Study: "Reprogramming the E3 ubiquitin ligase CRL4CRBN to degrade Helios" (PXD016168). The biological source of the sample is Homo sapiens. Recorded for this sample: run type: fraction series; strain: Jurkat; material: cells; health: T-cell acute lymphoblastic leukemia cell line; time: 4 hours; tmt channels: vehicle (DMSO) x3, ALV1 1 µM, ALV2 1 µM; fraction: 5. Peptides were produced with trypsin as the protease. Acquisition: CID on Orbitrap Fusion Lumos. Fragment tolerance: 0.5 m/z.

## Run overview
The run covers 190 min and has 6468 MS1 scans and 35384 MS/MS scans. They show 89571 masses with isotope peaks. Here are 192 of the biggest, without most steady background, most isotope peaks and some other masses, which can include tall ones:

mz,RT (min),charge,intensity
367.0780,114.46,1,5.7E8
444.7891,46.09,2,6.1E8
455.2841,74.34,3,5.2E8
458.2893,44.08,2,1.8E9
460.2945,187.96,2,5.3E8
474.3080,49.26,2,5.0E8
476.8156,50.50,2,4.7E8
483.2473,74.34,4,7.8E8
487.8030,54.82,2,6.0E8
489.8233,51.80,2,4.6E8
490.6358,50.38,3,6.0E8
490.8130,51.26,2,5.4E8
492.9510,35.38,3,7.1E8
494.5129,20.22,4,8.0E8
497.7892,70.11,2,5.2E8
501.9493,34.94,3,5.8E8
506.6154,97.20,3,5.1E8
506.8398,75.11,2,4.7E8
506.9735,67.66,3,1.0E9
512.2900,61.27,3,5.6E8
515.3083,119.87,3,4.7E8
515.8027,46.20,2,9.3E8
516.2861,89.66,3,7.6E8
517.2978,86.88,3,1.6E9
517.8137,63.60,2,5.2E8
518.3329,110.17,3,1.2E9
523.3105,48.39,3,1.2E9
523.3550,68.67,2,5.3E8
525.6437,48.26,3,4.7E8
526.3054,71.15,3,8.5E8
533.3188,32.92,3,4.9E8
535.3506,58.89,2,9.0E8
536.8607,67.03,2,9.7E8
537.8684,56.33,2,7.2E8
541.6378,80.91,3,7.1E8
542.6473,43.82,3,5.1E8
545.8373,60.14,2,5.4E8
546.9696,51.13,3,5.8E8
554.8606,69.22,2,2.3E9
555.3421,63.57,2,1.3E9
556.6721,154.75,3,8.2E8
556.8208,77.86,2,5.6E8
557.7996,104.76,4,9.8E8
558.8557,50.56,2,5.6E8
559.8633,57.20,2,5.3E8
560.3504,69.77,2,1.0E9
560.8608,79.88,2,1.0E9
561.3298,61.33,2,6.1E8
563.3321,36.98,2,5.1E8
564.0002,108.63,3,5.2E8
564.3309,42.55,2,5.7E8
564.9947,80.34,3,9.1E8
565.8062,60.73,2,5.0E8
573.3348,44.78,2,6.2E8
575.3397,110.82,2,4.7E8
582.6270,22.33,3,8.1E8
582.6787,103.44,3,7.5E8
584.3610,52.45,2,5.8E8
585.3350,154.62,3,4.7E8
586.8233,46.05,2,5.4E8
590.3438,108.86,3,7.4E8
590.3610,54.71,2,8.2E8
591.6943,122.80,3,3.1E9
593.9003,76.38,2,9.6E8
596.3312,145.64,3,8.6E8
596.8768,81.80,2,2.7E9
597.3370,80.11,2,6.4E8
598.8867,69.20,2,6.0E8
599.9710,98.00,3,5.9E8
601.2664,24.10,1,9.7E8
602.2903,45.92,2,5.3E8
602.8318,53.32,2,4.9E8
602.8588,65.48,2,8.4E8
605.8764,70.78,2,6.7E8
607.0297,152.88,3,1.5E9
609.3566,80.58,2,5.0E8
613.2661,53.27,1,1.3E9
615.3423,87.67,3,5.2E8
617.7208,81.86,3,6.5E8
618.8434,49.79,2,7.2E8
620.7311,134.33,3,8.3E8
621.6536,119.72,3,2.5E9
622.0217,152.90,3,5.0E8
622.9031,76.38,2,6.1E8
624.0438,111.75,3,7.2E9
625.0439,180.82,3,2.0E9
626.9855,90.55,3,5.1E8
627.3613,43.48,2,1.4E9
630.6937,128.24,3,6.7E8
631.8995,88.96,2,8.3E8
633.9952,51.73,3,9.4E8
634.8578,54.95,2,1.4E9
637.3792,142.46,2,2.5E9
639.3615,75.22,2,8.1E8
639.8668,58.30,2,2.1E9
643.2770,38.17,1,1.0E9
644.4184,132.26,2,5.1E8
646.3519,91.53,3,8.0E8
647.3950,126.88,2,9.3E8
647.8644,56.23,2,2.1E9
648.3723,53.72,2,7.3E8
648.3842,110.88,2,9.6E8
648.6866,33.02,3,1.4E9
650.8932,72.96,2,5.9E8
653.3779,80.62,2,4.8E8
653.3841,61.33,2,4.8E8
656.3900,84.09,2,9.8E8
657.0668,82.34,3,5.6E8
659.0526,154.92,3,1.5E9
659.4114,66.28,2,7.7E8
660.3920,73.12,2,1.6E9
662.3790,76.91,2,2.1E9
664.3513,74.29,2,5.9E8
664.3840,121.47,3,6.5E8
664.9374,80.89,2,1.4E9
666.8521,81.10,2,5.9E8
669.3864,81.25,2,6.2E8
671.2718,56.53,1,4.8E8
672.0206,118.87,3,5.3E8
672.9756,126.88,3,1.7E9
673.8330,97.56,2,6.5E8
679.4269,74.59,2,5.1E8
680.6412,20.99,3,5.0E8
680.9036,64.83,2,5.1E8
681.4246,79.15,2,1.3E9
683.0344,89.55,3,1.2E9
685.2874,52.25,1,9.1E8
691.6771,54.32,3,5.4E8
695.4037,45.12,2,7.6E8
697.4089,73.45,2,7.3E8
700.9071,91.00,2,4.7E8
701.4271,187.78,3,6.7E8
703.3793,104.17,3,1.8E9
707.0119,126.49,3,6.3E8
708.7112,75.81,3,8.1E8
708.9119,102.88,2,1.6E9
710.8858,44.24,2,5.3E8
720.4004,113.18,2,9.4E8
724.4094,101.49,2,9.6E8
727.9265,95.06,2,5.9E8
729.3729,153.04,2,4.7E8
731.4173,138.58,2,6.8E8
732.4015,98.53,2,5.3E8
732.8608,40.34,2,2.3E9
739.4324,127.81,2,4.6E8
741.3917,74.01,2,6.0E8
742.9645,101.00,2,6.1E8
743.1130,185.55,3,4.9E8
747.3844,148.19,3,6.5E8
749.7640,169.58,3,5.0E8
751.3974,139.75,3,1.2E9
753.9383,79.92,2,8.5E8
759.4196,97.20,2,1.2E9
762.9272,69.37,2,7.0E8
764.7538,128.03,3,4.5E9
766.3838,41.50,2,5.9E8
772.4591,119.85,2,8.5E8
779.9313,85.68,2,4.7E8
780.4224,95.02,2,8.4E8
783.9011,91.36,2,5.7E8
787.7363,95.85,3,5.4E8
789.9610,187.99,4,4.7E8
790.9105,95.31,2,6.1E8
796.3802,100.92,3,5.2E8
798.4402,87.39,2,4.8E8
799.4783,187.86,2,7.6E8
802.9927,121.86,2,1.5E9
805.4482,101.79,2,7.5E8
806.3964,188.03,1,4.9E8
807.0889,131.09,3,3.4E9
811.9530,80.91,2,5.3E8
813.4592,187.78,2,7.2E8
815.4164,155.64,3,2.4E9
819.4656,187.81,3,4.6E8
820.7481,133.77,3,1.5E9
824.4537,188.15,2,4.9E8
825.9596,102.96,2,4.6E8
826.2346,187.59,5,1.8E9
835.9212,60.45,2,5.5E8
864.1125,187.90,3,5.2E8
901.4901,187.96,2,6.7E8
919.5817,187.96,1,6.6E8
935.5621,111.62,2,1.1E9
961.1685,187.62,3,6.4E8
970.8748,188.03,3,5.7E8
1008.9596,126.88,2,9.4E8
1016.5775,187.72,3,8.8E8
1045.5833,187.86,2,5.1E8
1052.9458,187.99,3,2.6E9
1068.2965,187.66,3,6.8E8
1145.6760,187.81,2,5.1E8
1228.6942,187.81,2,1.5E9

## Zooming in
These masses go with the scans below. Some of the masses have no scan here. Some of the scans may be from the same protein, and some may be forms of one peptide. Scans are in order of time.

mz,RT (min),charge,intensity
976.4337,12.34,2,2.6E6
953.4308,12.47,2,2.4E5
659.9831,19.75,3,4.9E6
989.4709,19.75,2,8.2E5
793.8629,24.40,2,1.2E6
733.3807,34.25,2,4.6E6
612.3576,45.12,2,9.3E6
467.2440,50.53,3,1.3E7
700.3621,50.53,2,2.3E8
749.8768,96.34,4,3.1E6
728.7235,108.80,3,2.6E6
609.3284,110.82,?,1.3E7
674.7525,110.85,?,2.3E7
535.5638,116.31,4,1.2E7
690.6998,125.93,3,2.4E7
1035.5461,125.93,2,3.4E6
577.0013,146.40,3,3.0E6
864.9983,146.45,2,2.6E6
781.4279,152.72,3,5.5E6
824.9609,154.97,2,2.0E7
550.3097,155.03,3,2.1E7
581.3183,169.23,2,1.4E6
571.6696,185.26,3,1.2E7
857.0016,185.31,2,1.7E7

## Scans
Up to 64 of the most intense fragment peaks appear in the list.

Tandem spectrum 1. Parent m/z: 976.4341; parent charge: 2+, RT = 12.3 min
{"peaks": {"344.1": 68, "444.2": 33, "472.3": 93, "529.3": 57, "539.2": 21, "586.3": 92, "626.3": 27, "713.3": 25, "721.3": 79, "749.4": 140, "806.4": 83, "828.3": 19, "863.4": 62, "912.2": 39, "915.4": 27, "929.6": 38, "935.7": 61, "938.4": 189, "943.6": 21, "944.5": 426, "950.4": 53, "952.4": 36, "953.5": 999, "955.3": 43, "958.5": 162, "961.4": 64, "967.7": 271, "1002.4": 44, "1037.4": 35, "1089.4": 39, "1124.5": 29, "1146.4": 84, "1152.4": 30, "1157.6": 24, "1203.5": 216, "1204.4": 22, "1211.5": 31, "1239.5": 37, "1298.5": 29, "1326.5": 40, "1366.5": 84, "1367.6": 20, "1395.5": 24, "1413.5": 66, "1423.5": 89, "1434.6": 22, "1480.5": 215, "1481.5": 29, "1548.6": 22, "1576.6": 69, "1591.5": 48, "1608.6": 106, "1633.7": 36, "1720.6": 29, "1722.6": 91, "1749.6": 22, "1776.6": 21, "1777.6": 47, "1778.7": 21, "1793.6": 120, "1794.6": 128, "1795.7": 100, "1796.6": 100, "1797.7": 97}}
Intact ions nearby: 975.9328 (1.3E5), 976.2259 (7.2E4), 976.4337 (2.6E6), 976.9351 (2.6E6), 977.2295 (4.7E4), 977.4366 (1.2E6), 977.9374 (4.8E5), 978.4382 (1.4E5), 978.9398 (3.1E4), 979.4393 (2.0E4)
Candidates: unknown

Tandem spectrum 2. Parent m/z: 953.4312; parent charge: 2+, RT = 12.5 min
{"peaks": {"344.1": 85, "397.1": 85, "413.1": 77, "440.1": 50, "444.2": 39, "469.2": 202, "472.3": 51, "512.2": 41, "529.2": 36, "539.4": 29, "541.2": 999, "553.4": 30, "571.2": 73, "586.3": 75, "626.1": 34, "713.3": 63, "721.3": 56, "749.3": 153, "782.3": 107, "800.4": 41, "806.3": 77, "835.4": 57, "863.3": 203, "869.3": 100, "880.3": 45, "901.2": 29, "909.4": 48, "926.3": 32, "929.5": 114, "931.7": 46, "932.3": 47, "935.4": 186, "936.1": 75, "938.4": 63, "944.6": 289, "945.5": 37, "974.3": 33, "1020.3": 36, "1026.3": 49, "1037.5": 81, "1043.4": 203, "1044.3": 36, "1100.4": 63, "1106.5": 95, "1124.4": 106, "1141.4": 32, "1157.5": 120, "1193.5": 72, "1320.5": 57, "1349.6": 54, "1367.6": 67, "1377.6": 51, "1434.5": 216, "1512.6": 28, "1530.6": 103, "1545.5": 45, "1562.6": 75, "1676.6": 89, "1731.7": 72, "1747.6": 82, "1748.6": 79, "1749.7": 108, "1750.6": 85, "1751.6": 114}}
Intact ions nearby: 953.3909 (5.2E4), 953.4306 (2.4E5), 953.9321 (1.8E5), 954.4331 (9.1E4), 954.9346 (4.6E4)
Candidates: {"[TMT6plex]-NQGGYGGSSSS[Dehydrated]SSYGSGR": "uncertain", "[TMT6plex]-NQGGYGGSSS[Dehydrated]SSSYGSGR": "outside chance"}
Explained peaks under the best match: 344.1 = b1 | 444.2 = a2 | 472.3 = b2 | 512.2 = b3-NH3 | 529.2 = b3 | 586.3 = b4 | 626.1 = y6 | 713.3 = y7 | 721.3 = a5 | 749.3 = b5 | 782.3 = y8 | 806.3 = b6 | 835.4 = a7 | 863.3 = b7 | 869.3 = y9 | 932.3 = b8-H2O | 938.4 = y10-H2O | 944.6 = precursor-H2O(2+) | 1020.3 = b9-NH3 | 1026.3 = y11-NH3 | 1037.5 = b9 | 1043.4 = y11 | 1044.3 = y11 13C | 1100.4 = y12 | 1106.5 = b10-H2O | 1124.4 = b10 | 1157.5 = y13 | 1193.5 = b11 | 1320.5 = y14 | 1349.6 = b13-H2O | 1367.6 = b13 | 1377.6 = y15 | 1434.5 = y16 | 1512.6 = b14-H2O | 1530.6 = b14 | 1545.5 = y17-NH3 | 1562.6 = y17 | 1731.7 = b17

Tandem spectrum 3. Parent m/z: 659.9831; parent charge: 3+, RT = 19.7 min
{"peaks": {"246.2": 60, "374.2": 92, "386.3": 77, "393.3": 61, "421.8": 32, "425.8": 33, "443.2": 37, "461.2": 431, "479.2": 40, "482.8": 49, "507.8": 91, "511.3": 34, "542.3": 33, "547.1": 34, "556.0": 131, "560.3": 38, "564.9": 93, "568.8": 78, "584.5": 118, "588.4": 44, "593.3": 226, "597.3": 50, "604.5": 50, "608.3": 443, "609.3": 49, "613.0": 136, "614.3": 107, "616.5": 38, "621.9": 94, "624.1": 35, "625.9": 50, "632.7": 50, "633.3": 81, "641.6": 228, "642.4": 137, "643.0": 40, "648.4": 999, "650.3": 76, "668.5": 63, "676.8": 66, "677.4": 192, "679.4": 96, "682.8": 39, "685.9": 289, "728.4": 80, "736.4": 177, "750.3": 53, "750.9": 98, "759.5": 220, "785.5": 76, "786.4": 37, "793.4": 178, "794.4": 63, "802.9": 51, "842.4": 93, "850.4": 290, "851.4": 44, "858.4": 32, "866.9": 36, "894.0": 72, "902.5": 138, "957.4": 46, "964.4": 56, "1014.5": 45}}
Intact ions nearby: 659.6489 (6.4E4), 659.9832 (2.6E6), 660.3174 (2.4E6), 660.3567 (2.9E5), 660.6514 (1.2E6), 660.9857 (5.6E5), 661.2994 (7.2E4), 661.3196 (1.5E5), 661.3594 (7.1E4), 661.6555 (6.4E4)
Candidates: {"[TMT6plex]-GVGGNNGGN[Deamidated]GNGGGAFSQAR": "secure"}
Explained peaks: 246.2 = y2 | 374.2 = y3 | 386.3 = b2 | 425.8 = y9(2+) | 461.2 = y4 | 482.8 = y10(2+) | 507.8 = b10(2+) | 511.3 = y11(2+) | 556.0 = b11-H2O(2+) | 564.9 = b11(2+) | 568.8 = y12(2+) | 584.5 = b12-H2O(2+) | 593.3 = b12(2+) | 608.3 = y5 | 609.3 = y5 13C | 613.0 = b13-H2O(2+) | 614.3 = b5 | 621.9 = b13(2+) | 625.9 = y14(2+) | 650.3 = b14(2+) | 679.4 = y6 | 682.8 = y15(2+) | 685.9 = b15(2+) | 728.4 = b6 | 736.4 = y7 | 759.5 = b16(2+) or y17-H2O(2+) | 785.5 = b7 | 786.4 = b7 13C | 793.4 = y8 | 794.4 = y8 13C | 802.9 = b17(2+) | 842.4 = b8 | 850.4 = y9 | 851.4 = y9 13C | 866.9 = b18(2+) | 902.5 = b19(2+) | 957.4 = b9 | 964.4 = y10 | 1014.5 = b10

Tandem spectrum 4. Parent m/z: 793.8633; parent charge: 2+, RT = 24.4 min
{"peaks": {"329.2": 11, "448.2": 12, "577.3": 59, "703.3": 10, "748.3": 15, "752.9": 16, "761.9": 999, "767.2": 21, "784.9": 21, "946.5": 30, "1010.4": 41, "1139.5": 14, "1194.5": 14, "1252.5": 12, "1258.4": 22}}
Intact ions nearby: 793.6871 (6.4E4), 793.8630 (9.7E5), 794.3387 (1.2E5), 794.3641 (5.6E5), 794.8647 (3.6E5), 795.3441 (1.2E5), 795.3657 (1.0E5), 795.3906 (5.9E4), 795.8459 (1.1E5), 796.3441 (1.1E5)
Candidates: {"[TMT6plex]-VSC[Carbamidomethyl]AM[Oxidation]TDEIC[Carbamidomethyl]R": "probable"}
Explained peaks: 329.2 = b1 | 448.2 = y3 | 577.3 = y4 | 784.9 = precursor-H2O(2+) | 1010.4 = b7 | 1139.5 = b8 | 1252.5 = b9 | 1258.4 = y10

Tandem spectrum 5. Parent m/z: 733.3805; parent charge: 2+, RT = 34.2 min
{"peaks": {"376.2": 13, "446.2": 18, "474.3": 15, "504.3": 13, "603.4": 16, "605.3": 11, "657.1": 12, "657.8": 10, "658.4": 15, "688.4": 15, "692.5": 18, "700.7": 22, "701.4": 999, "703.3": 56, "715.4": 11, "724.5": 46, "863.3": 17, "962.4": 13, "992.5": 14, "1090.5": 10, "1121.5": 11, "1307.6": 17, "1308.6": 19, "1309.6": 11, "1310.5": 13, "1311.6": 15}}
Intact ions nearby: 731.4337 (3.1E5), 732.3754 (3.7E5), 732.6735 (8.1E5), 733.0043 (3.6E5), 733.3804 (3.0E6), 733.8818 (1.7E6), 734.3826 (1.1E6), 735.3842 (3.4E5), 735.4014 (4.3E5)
Candidates: {"[TMT6plex]-DEMEEVQK[TMT6plex]": "probable"}
Explained peaks: 376.2 = y1 | 504.3 = y2 | 603.4 = y3 | 724.5 = precursor-H2O(2+) | 863.3 = b5 | 962.4 = b6 | 1090.5 = b7

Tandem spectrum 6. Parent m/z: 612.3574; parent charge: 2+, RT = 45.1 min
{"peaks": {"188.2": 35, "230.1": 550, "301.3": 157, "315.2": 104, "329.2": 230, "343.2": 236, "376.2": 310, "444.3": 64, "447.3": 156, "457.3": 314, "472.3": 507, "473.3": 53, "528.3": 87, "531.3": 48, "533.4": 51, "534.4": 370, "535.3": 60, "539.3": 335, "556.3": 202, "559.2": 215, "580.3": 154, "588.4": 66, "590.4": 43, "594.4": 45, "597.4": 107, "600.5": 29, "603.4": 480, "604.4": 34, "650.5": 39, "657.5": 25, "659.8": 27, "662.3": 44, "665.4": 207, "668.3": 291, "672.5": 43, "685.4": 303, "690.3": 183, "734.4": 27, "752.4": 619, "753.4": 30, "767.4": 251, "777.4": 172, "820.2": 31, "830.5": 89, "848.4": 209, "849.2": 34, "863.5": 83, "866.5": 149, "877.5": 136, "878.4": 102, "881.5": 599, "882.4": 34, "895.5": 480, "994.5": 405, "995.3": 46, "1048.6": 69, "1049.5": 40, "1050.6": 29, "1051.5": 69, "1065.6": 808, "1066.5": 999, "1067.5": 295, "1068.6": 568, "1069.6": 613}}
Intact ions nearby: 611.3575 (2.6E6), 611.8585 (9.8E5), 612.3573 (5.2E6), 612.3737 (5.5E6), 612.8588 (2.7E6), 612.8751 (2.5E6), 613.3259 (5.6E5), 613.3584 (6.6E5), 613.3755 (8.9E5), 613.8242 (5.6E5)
Candidates: {"[TMT6plex]-LESMSAK[TMT6plex]": "secure"}
Explained peaks: 315.2 = a1 | 343.2 = b1 | 376.2 = y1 | 444.3 = a2 | 447.3 = y2 | 472.3 = b2 | 473.3 = b2 13C | 531.3 = a3 | 534.4 = y3 | 535.3 = y3 13C | 559.2 = b3 | 603.4 = precursor-H2O(2+) | 662.3 = a4 | 665.4 = y4 | 672.5 = b4-H2O | 690.3 = b4 | 734.4 = y5-H2O | 752.4 = y5 | 753.4 = y5 13C | 777.4 = b5 | 830.5 = b6-H2O | 848.4 = b6 | 863.5 = y6-H2O | 881.5 = y6 | 882.4 = y6 13C

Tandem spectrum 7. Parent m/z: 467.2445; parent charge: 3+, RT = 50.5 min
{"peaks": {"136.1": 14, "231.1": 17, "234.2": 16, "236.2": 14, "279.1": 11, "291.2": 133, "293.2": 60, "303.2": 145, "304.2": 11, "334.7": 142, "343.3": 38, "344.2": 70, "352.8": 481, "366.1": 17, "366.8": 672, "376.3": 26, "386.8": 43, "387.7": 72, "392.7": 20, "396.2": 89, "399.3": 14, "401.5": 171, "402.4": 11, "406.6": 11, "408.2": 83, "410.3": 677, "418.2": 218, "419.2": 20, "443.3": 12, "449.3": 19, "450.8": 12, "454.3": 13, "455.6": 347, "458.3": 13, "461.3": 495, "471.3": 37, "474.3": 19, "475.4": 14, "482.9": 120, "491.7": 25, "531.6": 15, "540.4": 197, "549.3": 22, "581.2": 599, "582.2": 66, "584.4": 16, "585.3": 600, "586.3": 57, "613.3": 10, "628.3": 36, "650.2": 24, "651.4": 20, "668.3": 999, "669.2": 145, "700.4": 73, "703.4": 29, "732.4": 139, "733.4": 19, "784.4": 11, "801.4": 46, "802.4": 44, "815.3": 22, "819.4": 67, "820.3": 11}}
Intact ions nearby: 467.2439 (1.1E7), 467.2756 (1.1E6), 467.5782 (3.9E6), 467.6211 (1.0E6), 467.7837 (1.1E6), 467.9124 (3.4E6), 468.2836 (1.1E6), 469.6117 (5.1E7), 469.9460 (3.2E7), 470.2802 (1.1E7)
Candidates: {"[TMT6plex]-LQNFSYDQR": "secure"}
Explained peaks: 291.2 = y4(2+) | 303.2 = y2 | 334.7 = y5(2+) | 343.3 = b1 | 366.8 = b4(2+) | 408.2 = y6(2+) | 410.3 = b5(2+) | 418.2 = y3 | 419.2 = y3 13C | 461.3 = precursor-H2O(3+) | 471.3 = b2 | 482.9 = b6-H2O(2+) | 491.7 = b6(2+) | 540.4 = b7-H2O(2+) | 549.3 = b7(2+) | 581.2 = y4 | 582.2 = y4 13C | 585.3 = b3 | 586.3 = b3 13C | 650.2 = y5-H2O | 668.3 = y5 | 669.2 = y5 13C | 732.4 = b4 | 733.4 = b4 13C | 801.4 = b5-H2O | 815.3 = y6 | 819.4 = b5 | 820.3 = b5 13C

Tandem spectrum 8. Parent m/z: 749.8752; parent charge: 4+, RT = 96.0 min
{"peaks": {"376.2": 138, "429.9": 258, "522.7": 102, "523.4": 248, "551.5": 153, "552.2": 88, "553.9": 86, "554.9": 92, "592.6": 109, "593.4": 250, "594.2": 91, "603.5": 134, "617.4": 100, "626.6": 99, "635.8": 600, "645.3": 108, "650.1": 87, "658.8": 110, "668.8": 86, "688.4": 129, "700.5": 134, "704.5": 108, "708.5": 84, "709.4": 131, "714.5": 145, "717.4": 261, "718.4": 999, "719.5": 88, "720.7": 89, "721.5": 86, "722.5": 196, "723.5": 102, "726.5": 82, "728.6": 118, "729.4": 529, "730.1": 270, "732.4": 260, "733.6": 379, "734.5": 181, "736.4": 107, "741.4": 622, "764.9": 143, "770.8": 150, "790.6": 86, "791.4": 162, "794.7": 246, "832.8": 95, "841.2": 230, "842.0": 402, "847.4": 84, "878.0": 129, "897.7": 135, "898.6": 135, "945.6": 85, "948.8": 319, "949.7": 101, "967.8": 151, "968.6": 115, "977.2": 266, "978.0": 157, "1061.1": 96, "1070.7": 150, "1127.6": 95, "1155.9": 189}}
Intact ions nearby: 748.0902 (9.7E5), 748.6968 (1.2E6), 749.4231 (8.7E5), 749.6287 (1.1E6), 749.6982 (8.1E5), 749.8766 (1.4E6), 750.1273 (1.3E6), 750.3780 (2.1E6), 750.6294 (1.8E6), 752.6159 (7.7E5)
Candidates: {"[TMT6plex]-SHFEQWGTLTDC[Carbamidomethyl]VVM[Oxidation]RDPNTK[TMT6plex] with an M+1 precursor": "uncertain", "[TMT6plex]-SHFEQ[Deamidated]WGTLTDC[Carbamidomethyl]VVM[Oxidation]RDPNTK[TMT6plex]": "outside chance"}
Explained peaks under the best match: 376.2 = y1 | 429.9 = b5(2+) | 522.7 = b6(2+) | 551.5 = b7(2+) | 603.5 = y8(2+) | 688.4 = y4 | 790.6 = y11(2+) | 897.7 = y13(2+) | 945.6 = b14(2+)

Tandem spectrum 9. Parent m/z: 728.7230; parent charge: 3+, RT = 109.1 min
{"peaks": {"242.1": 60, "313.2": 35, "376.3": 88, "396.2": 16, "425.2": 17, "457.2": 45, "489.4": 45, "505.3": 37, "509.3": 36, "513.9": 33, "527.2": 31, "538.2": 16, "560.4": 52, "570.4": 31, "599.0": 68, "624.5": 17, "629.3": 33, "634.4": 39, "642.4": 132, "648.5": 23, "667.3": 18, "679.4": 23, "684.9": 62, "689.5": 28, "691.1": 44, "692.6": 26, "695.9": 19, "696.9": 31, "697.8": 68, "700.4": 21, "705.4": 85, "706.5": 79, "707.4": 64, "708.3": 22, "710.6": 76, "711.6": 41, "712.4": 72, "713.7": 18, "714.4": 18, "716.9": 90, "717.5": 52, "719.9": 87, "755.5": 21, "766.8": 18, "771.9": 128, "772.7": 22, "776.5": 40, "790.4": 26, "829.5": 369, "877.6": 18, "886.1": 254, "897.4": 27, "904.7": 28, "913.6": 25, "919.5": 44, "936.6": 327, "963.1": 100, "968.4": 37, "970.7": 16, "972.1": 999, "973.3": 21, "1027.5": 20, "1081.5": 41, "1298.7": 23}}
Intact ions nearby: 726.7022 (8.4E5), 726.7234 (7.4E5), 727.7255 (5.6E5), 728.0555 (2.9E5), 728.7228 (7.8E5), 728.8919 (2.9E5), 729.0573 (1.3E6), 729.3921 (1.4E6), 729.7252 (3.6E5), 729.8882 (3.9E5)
Candidates: {"LQATLDMQSGIIHAAEEK[TMT6plex]": "secure"}
Explained peaks: 242.1 = b2 | 313.2 = b3 | 376.3 = y1 | 457.2 = y6(2+) | 505.3 = y2 | 527.2 = b5 | 599.0 = y9(2+) | 634.4 = y3 | 642.4 = b6 or y10(2+) | 705.4 = y4 | 755.5 = b7-H2O | 771.9 = y12(2+) | 776.5 = y5 | 829.5 = y13(2+) | 886.1 = y14(2+) | 913.6 = y6 | 936.6 = y15(2+) | 963.1 = y16-H2O(2+) | 972.1 = y16(2+)

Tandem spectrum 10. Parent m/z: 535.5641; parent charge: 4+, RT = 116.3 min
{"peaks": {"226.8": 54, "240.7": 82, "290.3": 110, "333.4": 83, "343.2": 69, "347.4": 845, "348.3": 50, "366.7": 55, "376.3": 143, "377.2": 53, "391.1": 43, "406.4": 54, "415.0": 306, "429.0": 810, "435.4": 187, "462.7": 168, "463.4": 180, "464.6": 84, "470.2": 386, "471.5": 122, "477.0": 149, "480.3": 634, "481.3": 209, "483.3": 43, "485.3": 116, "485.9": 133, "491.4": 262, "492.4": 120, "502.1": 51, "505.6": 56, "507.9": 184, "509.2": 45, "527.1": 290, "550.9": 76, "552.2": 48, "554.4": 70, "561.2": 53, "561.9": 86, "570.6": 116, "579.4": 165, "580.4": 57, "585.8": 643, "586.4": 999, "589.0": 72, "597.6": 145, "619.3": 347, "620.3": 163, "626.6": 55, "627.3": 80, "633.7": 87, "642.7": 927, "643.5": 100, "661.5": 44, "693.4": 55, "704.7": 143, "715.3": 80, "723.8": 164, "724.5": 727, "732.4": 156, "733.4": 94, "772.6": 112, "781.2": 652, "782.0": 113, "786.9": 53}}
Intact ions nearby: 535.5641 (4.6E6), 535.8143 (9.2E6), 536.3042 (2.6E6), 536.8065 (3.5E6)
Candidates: {"[TMT6plex]-LHVNYLTSLHLQDK[TMT6plex]": "secure"}
Explained peaks: 240.7 = b2(2+) | 290.3 = b3(2+) | 343.2 = b1 | 347.4 = b4(2+) | 376.3 = y1 | 377.2 = y1 13C | 429.0 = b5(2+) or y9(3+) | 435.4 = y5(2+) | 470.2 = b10(3+) | 480.3 = b2 | 481.3 = b2 13C | 485.3 = b6(2+) | 491.4 = y2 | 579.4 = b3 | 580.4 = b3 13C | 585.8 = y8(2+) | 619.3 = y3 | 620.3 = y3 13C | 642.7 = y9(2+) | 693.4 = b4 | 704.7 = b10(2+) | 732.4 = y4 | 733.4 = y4 13C | 781.2 = y11(2+)

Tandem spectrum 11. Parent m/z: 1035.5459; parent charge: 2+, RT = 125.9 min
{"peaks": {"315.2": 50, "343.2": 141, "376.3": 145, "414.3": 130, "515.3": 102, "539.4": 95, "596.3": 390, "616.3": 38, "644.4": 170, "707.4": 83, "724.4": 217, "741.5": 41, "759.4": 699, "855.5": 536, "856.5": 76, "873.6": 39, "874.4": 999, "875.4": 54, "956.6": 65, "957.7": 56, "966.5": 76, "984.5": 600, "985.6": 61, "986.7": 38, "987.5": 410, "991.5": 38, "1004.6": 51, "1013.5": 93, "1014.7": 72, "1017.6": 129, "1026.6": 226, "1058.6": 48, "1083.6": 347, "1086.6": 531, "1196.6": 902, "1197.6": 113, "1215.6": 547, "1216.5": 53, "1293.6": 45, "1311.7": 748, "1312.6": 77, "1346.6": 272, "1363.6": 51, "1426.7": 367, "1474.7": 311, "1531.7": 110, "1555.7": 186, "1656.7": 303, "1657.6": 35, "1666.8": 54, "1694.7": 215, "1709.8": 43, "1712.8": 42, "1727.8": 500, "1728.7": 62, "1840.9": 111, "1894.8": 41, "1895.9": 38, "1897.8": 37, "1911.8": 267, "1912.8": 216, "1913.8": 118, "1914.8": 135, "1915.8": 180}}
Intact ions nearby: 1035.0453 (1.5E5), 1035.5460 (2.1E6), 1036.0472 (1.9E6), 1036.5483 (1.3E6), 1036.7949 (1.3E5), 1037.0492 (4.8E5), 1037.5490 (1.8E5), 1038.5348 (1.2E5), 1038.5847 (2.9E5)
Candidates: {"[TMT6plex]-IATEDDLVEMQGYK[TMT6plex]": "secure"}
Explained peaks: 315.2 = a1 | 343.2 = b1 | 376.3 = y1 | 414.3 = b2 | 515.3 = b3 | 539.4 = y2 | 596.3 = y3 | 616.3 = a4 | 644.4 = b4 | 707.4 = y4-NH3 | 724.4 = y4 | 741.5 = b5-H2O | 759.4 = b5 | 855.5 = y5 | 874.4 = b6 | 875.4 = b6 13C | 966.5 = y6-H2O | 984.5 = y6 | 985.6 = y6 13C | 987.5 = b7 | 1026.6 = precursor-H2O(2+) | 1058.6 = a8 | 1083.6 = y7 | 1086.6 = b8 | 1196.6 = y8 | 1215.6 = b9 | 1216.5 = b9 13C | 1293.6 = y9-H2O | 1311.7 = y9 | 1312.6 = y9 13C | 1346.6 = b10 | 1426.7 = y10 | 1474.7 = b11 | 1531.7 = b12 | 1555.7 = y11 | 1656.7 = y12 | 1657.6 = y12 13C | 1666.8 = a13 | 1694.7 = b13 | 1709.8 = y13-H2O | 1727.8 = y13 | 1728.7 = y13 13C

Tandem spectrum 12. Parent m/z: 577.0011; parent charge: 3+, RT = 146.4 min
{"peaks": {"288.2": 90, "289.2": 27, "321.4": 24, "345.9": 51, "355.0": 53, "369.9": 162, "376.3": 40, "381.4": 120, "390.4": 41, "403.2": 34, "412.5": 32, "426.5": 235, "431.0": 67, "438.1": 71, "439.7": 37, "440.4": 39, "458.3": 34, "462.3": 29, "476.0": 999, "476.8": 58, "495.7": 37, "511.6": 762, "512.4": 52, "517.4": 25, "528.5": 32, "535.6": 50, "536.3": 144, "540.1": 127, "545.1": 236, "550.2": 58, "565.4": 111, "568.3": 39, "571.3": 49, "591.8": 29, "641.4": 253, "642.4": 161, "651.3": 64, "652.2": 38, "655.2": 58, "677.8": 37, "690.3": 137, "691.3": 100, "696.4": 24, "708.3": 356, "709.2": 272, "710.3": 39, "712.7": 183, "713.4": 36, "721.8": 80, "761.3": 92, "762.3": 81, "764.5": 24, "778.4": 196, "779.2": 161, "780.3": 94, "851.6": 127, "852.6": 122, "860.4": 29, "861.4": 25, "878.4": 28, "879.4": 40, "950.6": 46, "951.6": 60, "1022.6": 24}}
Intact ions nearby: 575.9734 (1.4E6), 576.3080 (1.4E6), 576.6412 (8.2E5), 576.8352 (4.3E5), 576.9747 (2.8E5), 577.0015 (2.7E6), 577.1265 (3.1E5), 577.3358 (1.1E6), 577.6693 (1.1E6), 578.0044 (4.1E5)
Candidates: {"[TMT6plex]-LQGLPIVAGTM[Oxidation]DIR": "secure"}
Explained peaks: 288.2 = y2 | 369.9 = b5(2+) | 381.4 = y7-H2O(2+) | 403.2 = y3 | 439.7 = y8(2+) | 476.0 = b7(2+) | 511.6 = b8(2+) | 528.5 = b3 | 540.1 = b9(2+) | 545.1 = y10(2+) | 550.2 = y4 | 641.4 = b4 | 651.3 = y5 | 690.3 = y6-H2O | 708.3 = y6 | 721.8 = b12(2+) | 761.3 = y7-H2O | 778.4 = b13(2+) | 851.6 = b6 | 860.4 = y8-H2O | 878.4 = y8 | 950.6 = b7

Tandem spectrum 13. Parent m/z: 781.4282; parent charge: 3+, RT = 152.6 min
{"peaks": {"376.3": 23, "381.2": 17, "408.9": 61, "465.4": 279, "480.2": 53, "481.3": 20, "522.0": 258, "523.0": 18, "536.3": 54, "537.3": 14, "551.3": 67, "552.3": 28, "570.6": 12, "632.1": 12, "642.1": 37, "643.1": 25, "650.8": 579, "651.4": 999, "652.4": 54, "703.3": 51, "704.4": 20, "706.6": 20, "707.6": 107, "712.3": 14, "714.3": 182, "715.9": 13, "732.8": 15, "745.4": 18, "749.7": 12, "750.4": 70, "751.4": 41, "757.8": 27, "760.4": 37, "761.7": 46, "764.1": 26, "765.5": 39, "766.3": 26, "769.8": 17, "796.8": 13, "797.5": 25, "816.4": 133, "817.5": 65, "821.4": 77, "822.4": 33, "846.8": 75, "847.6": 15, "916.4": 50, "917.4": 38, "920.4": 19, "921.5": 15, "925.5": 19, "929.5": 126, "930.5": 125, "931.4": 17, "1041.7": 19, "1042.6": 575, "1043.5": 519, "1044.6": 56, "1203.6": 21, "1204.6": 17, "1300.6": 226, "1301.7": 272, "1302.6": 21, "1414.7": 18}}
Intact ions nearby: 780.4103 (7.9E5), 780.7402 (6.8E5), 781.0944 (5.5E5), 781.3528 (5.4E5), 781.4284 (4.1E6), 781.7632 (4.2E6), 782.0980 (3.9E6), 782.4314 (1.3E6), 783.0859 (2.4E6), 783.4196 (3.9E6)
Candidates: {"[TMT6plex]-SGEEALIIPPDAVAVDC[Carbamidomethyl]K[TMT6plex]": "secure"}
Explained peaks: 376.3 = y1 | 465.4 = b7(2+) | 522.0 = b8(2+) | 536.3 = y2 | 537.3 = y2 13C | 650.8 = y10(2+) | 651.4 = y3 | 652.4 = y3 13C | 703.3 = b5 | 704.4 = b5 13C | 707.6 = y11(2+) | 750.4 = y4 | 751.4 = y4 13C | 764.1 = y12(2+) | 816.4 = b6 | 817.5 = b6 13C | 821.4 = y5 | 822.4 = y5 13C | 929.5 = b7 | 1042.6 = b8 | 1203.6 = y9 | 1204.6 = y9 13C | 1300.6 = y10

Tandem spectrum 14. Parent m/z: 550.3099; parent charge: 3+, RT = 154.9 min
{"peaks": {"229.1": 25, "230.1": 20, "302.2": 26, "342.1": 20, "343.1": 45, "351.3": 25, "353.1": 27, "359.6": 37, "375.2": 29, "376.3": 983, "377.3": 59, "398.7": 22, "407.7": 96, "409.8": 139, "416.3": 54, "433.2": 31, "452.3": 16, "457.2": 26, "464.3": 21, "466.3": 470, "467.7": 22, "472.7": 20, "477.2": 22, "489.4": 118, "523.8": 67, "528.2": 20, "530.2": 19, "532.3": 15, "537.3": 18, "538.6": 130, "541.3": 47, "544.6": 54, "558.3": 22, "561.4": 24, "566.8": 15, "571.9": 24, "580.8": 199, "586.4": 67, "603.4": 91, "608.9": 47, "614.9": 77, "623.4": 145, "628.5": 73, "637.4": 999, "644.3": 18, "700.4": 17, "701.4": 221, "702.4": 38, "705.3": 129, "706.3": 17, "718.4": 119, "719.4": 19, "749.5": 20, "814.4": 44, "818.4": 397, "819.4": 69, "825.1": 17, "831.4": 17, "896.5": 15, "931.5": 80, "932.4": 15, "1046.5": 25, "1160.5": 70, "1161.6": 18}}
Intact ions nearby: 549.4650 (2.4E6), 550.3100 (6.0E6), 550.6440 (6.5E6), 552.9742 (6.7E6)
Candidates: {"[TMT6plex]-C[Carbamidomethyl]WEIIDNIK[TMT6plex]": "secure"}
Explained peaks: 302.2 = y3(2+) | 359.6 = y4(2+) | 376.3 = y1 | 377.3 = y1 13C | 407.7 = y5-NH3(2+) or y5-H2O(2+) | 409.8 = b4(2+) | 416.3 = y5(2+) | 457.2 = b5-H2O(2+) | 466.3 = b5(2+) | 489.4 = y2 | 523.8 = b6(2+) | 558.3 = b2-H2O | 571.9 = b7-H2O(2+) | 580.8 = b7(2+) | 586.4 = y3-NH3 | 603.4 = y3 | 637.4 = b8(2+) | 701.4 = y4-NH3 | 702.4 = y4-NH3 13C | 705.3 = b3 | 706.3 = b3 13C | 718.4 = y4 | 719.4 = y4 13C | 814.4 = y5-NH3 | 818.4 = b4 | 819.4 = b4 13C | 931.5 = b5 | 932.4 = b5 13C | 1046.5 = b6 | 1160.5 = b7 | 1161.6 = b7 13C

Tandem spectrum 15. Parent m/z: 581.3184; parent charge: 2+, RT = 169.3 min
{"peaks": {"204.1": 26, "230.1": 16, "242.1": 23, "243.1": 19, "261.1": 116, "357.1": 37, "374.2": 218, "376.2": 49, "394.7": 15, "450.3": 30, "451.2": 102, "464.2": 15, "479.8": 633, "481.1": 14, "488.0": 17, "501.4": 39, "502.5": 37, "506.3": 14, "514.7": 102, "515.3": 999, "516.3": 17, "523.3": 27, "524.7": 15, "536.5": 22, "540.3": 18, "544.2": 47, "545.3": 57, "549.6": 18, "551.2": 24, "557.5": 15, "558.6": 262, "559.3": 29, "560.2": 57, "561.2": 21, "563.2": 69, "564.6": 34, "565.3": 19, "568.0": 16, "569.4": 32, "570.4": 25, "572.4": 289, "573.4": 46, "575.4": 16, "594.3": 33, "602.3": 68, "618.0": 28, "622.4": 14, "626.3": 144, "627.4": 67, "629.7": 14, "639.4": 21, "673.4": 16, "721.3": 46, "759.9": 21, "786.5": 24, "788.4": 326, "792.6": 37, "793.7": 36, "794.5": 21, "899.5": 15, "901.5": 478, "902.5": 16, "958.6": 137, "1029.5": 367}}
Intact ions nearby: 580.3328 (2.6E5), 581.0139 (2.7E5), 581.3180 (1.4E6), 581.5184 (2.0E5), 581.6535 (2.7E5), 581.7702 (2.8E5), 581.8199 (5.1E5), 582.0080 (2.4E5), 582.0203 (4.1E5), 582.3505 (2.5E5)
Candidates: {"[TMT6plex]-VC[Carbamidomethyl]LWLGAN": "secure"}
Explained peaks: 204.1 = y2 | 261.1 = y3 | 357.1 = y4-NH3 | 374.2 = y4 | 560.2 = y5 | 561.2 = y5 13C | 572.4 = precursor-H2O(2+) | 602.3 = b3 | 788.4 = b4 | 901.5 = b5 | 902.5 = b5 13C | 958.6 = b6 | 1029.5 = b7

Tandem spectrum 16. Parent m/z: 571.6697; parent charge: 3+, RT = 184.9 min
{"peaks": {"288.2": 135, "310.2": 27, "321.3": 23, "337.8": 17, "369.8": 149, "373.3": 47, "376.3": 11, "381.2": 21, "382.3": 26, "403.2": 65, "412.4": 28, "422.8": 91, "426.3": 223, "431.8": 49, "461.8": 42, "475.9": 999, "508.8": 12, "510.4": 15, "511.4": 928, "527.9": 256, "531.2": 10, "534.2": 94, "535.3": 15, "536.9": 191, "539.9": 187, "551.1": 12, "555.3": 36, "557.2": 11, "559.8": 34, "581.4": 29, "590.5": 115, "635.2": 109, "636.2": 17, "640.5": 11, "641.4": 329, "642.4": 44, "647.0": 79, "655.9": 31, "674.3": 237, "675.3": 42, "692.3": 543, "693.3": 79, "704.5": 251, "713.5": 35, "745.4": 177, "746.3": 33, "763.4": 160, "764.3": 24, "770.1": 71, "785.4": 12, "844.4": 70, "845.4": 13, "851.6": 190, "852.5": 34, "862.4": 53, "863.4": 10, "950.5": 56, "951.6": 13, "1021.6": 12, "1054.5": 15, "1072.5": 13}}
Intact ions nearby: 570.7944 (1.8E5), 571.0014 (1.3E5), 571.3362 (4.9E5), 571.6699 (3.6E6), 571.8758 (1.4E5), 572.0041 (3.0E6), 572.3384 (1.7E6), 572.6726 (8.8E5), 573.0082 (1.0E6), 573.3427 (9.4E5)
Relative to scan 12, this peptide measures about 15.99 Da lighter. Recurring here: that scan's b5(2+), b6, b7, b7(2+), b8(2+), b9(2+), y2 and y3. Shifted by that mass, divided by the ion's charge: scan 12's b12(2+) to 713.5, b13(2+) to 770.1, y4 to 534.2, y5 to 635.2, y6 to 692.3.
Candidates: {"[TMT6plex]-LQGLPIVAGTMDIR": "secure"}
Explained peaks: 288.2 = y2 | 369.8 = b5(2+) | 373.3 = y7-H2O(2+) | 382.3 = y7(2+) | 403.2 = y3 | 422.8 = y8-H2O(2+) | 426.3 = b6(2+) | 431.8 = y8(2+) | 475.9 = b7(2+) | 511.4 = b8(2+) | 527.9 = y10-H2O(2+) | 534.2 = y4 | 535.3 = y4 13C | 536.9 = y10(2+) | 539.9 = b9(2+) | 581.4 = b10-H2O(2+) | 590.5 = b10(2+) | 635.2 = y5 | 636.2 = y5 13C | 641.4 = b4 | 642.4 = b4 13C | 647.0 = b11-H2O(2+) | 655.9 = b11(2+) | 674.3 = y6-H2O | 692.3 = y6 | 693.3 = y6 13C | 704.5 = b12-H2O(2+) | 713.5 = b12(2+) | 745.4 = y7-H2O | 763.4 = y7 | 764.3 = y7 13C | 770.1 = b13(2+) | 844.4 = y8-H2O | 845.4 = y8-H2O 13C | 851.6 = b6 | 852.5 = b6 13C | 862.4 = y8 | 863.4 = y8 13C | 950.5 = b7 | 951.6 = b7 13C | 1072.5 = y10

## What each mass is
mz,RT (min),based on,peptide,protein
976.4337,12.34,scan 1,unlabelled,-
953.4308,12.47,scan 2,[TMT6plex]-NQGGYGGSSSS[Dehydrated]SSYGSGR (only a guess),"HNRNPA1 (or a close relative), if the peptide is right"
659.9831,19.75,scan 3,[TMT6plex]-GVGGNNGGN[Deamidated]GNGGGAFSQAR,SP1
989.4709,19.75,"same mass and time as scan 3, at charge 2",[TMT6plex]-GVGGNNGGN[Deamidated]GNGGGAFSQAR,SP1
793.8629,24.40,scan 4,[TMT6plex]-VSC[Carbamidomethyl]AM[Oxidation]TDEIC[Carbamidomethyl]R,MFN1
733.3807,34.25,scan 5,[TMT6plex]-DEMEEVQK[TMT6plex],-
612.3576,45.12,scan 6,[TMT6plex]-LESMSAK[TMT6plex],FANCD2
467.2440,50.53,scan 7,[TMT6plex]-LQNFSYDQR,RBM12
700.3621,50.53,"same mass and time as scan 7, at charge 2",[TMT6plex]-LQNFSYDQR,RBM12
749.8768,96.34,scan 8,[TMT6plex]-SHFEQWGTLTDC[Carbamidomethyl]VVM[Oxidation]RDPNTK[TMT6plex] with an M+1 precursor (modification uncertain),HNRNPA1 (or a close relative)
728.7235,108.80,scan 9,LQATLDMQSGIIHAAEEK[TMT6plex],PSMD11
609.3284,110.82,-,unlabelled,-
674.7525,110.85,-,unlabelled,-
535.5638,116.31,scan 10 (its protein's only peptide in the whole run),[TMT6plex]-LHVNYLTSLHLQDK[TMT6plex],ARID5B (rests on one peptide)
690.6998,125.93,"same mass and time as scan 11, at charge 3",[TMT6plex]-IATEDDLVEMQGYK[TMT6plex],MFN1
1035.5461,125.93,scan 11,[TMT6plex]-IATEDDLVEMQGYK[TMT6plex],MFN1
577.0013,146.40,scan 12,[TMT6plex]-LQGLPIVAGTM[Oxidation]DIR,RBM12
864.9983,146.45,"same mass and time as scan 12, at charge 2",[TMT6plex]-LQGLPIVAGTM[Oxidation]DIR,RBM12
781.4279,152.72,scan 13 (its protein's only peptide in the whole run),[TMT6plex]-SGEEALIIPPDAVAVDC[Carbamidomethyl]K[TMT6plex],ITM2B (rests on one peptide)
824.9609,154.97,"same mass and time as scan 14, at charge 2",[TMT6plex]-C[Carbamidomethyl]WEIIDNIK[TMT6plex],FSD1L
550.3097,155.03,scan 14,[TMT6plex]-C[Carbamidomethyl]WEIIDNIK[TMT6plex],FSD1L
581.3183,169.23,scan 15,[TMT6plex]-VC[Carbamidomethyl]LWLGAN,VBP1
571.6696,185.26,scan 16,[TMT6plex]-LQGLPIVAGTMDIR,RBM12
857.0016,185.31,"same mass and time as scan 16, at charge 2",[TMT6plex]-LQGLPIVAGTMDIR,RBM12

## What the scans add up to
- Scans 4 and 11: 2 peptides of Mitofusin-1 (MFN1, Q8IWA4). These scans cover residues 48-61 and 409-419 of its 741 residues.
- Scans 7, 12 and 16: 2 peptides of RNA-binding protein 12 (RBM12, Q9NTZ6). These scans cover residues 7-20 and 521-529 of its 932 residues.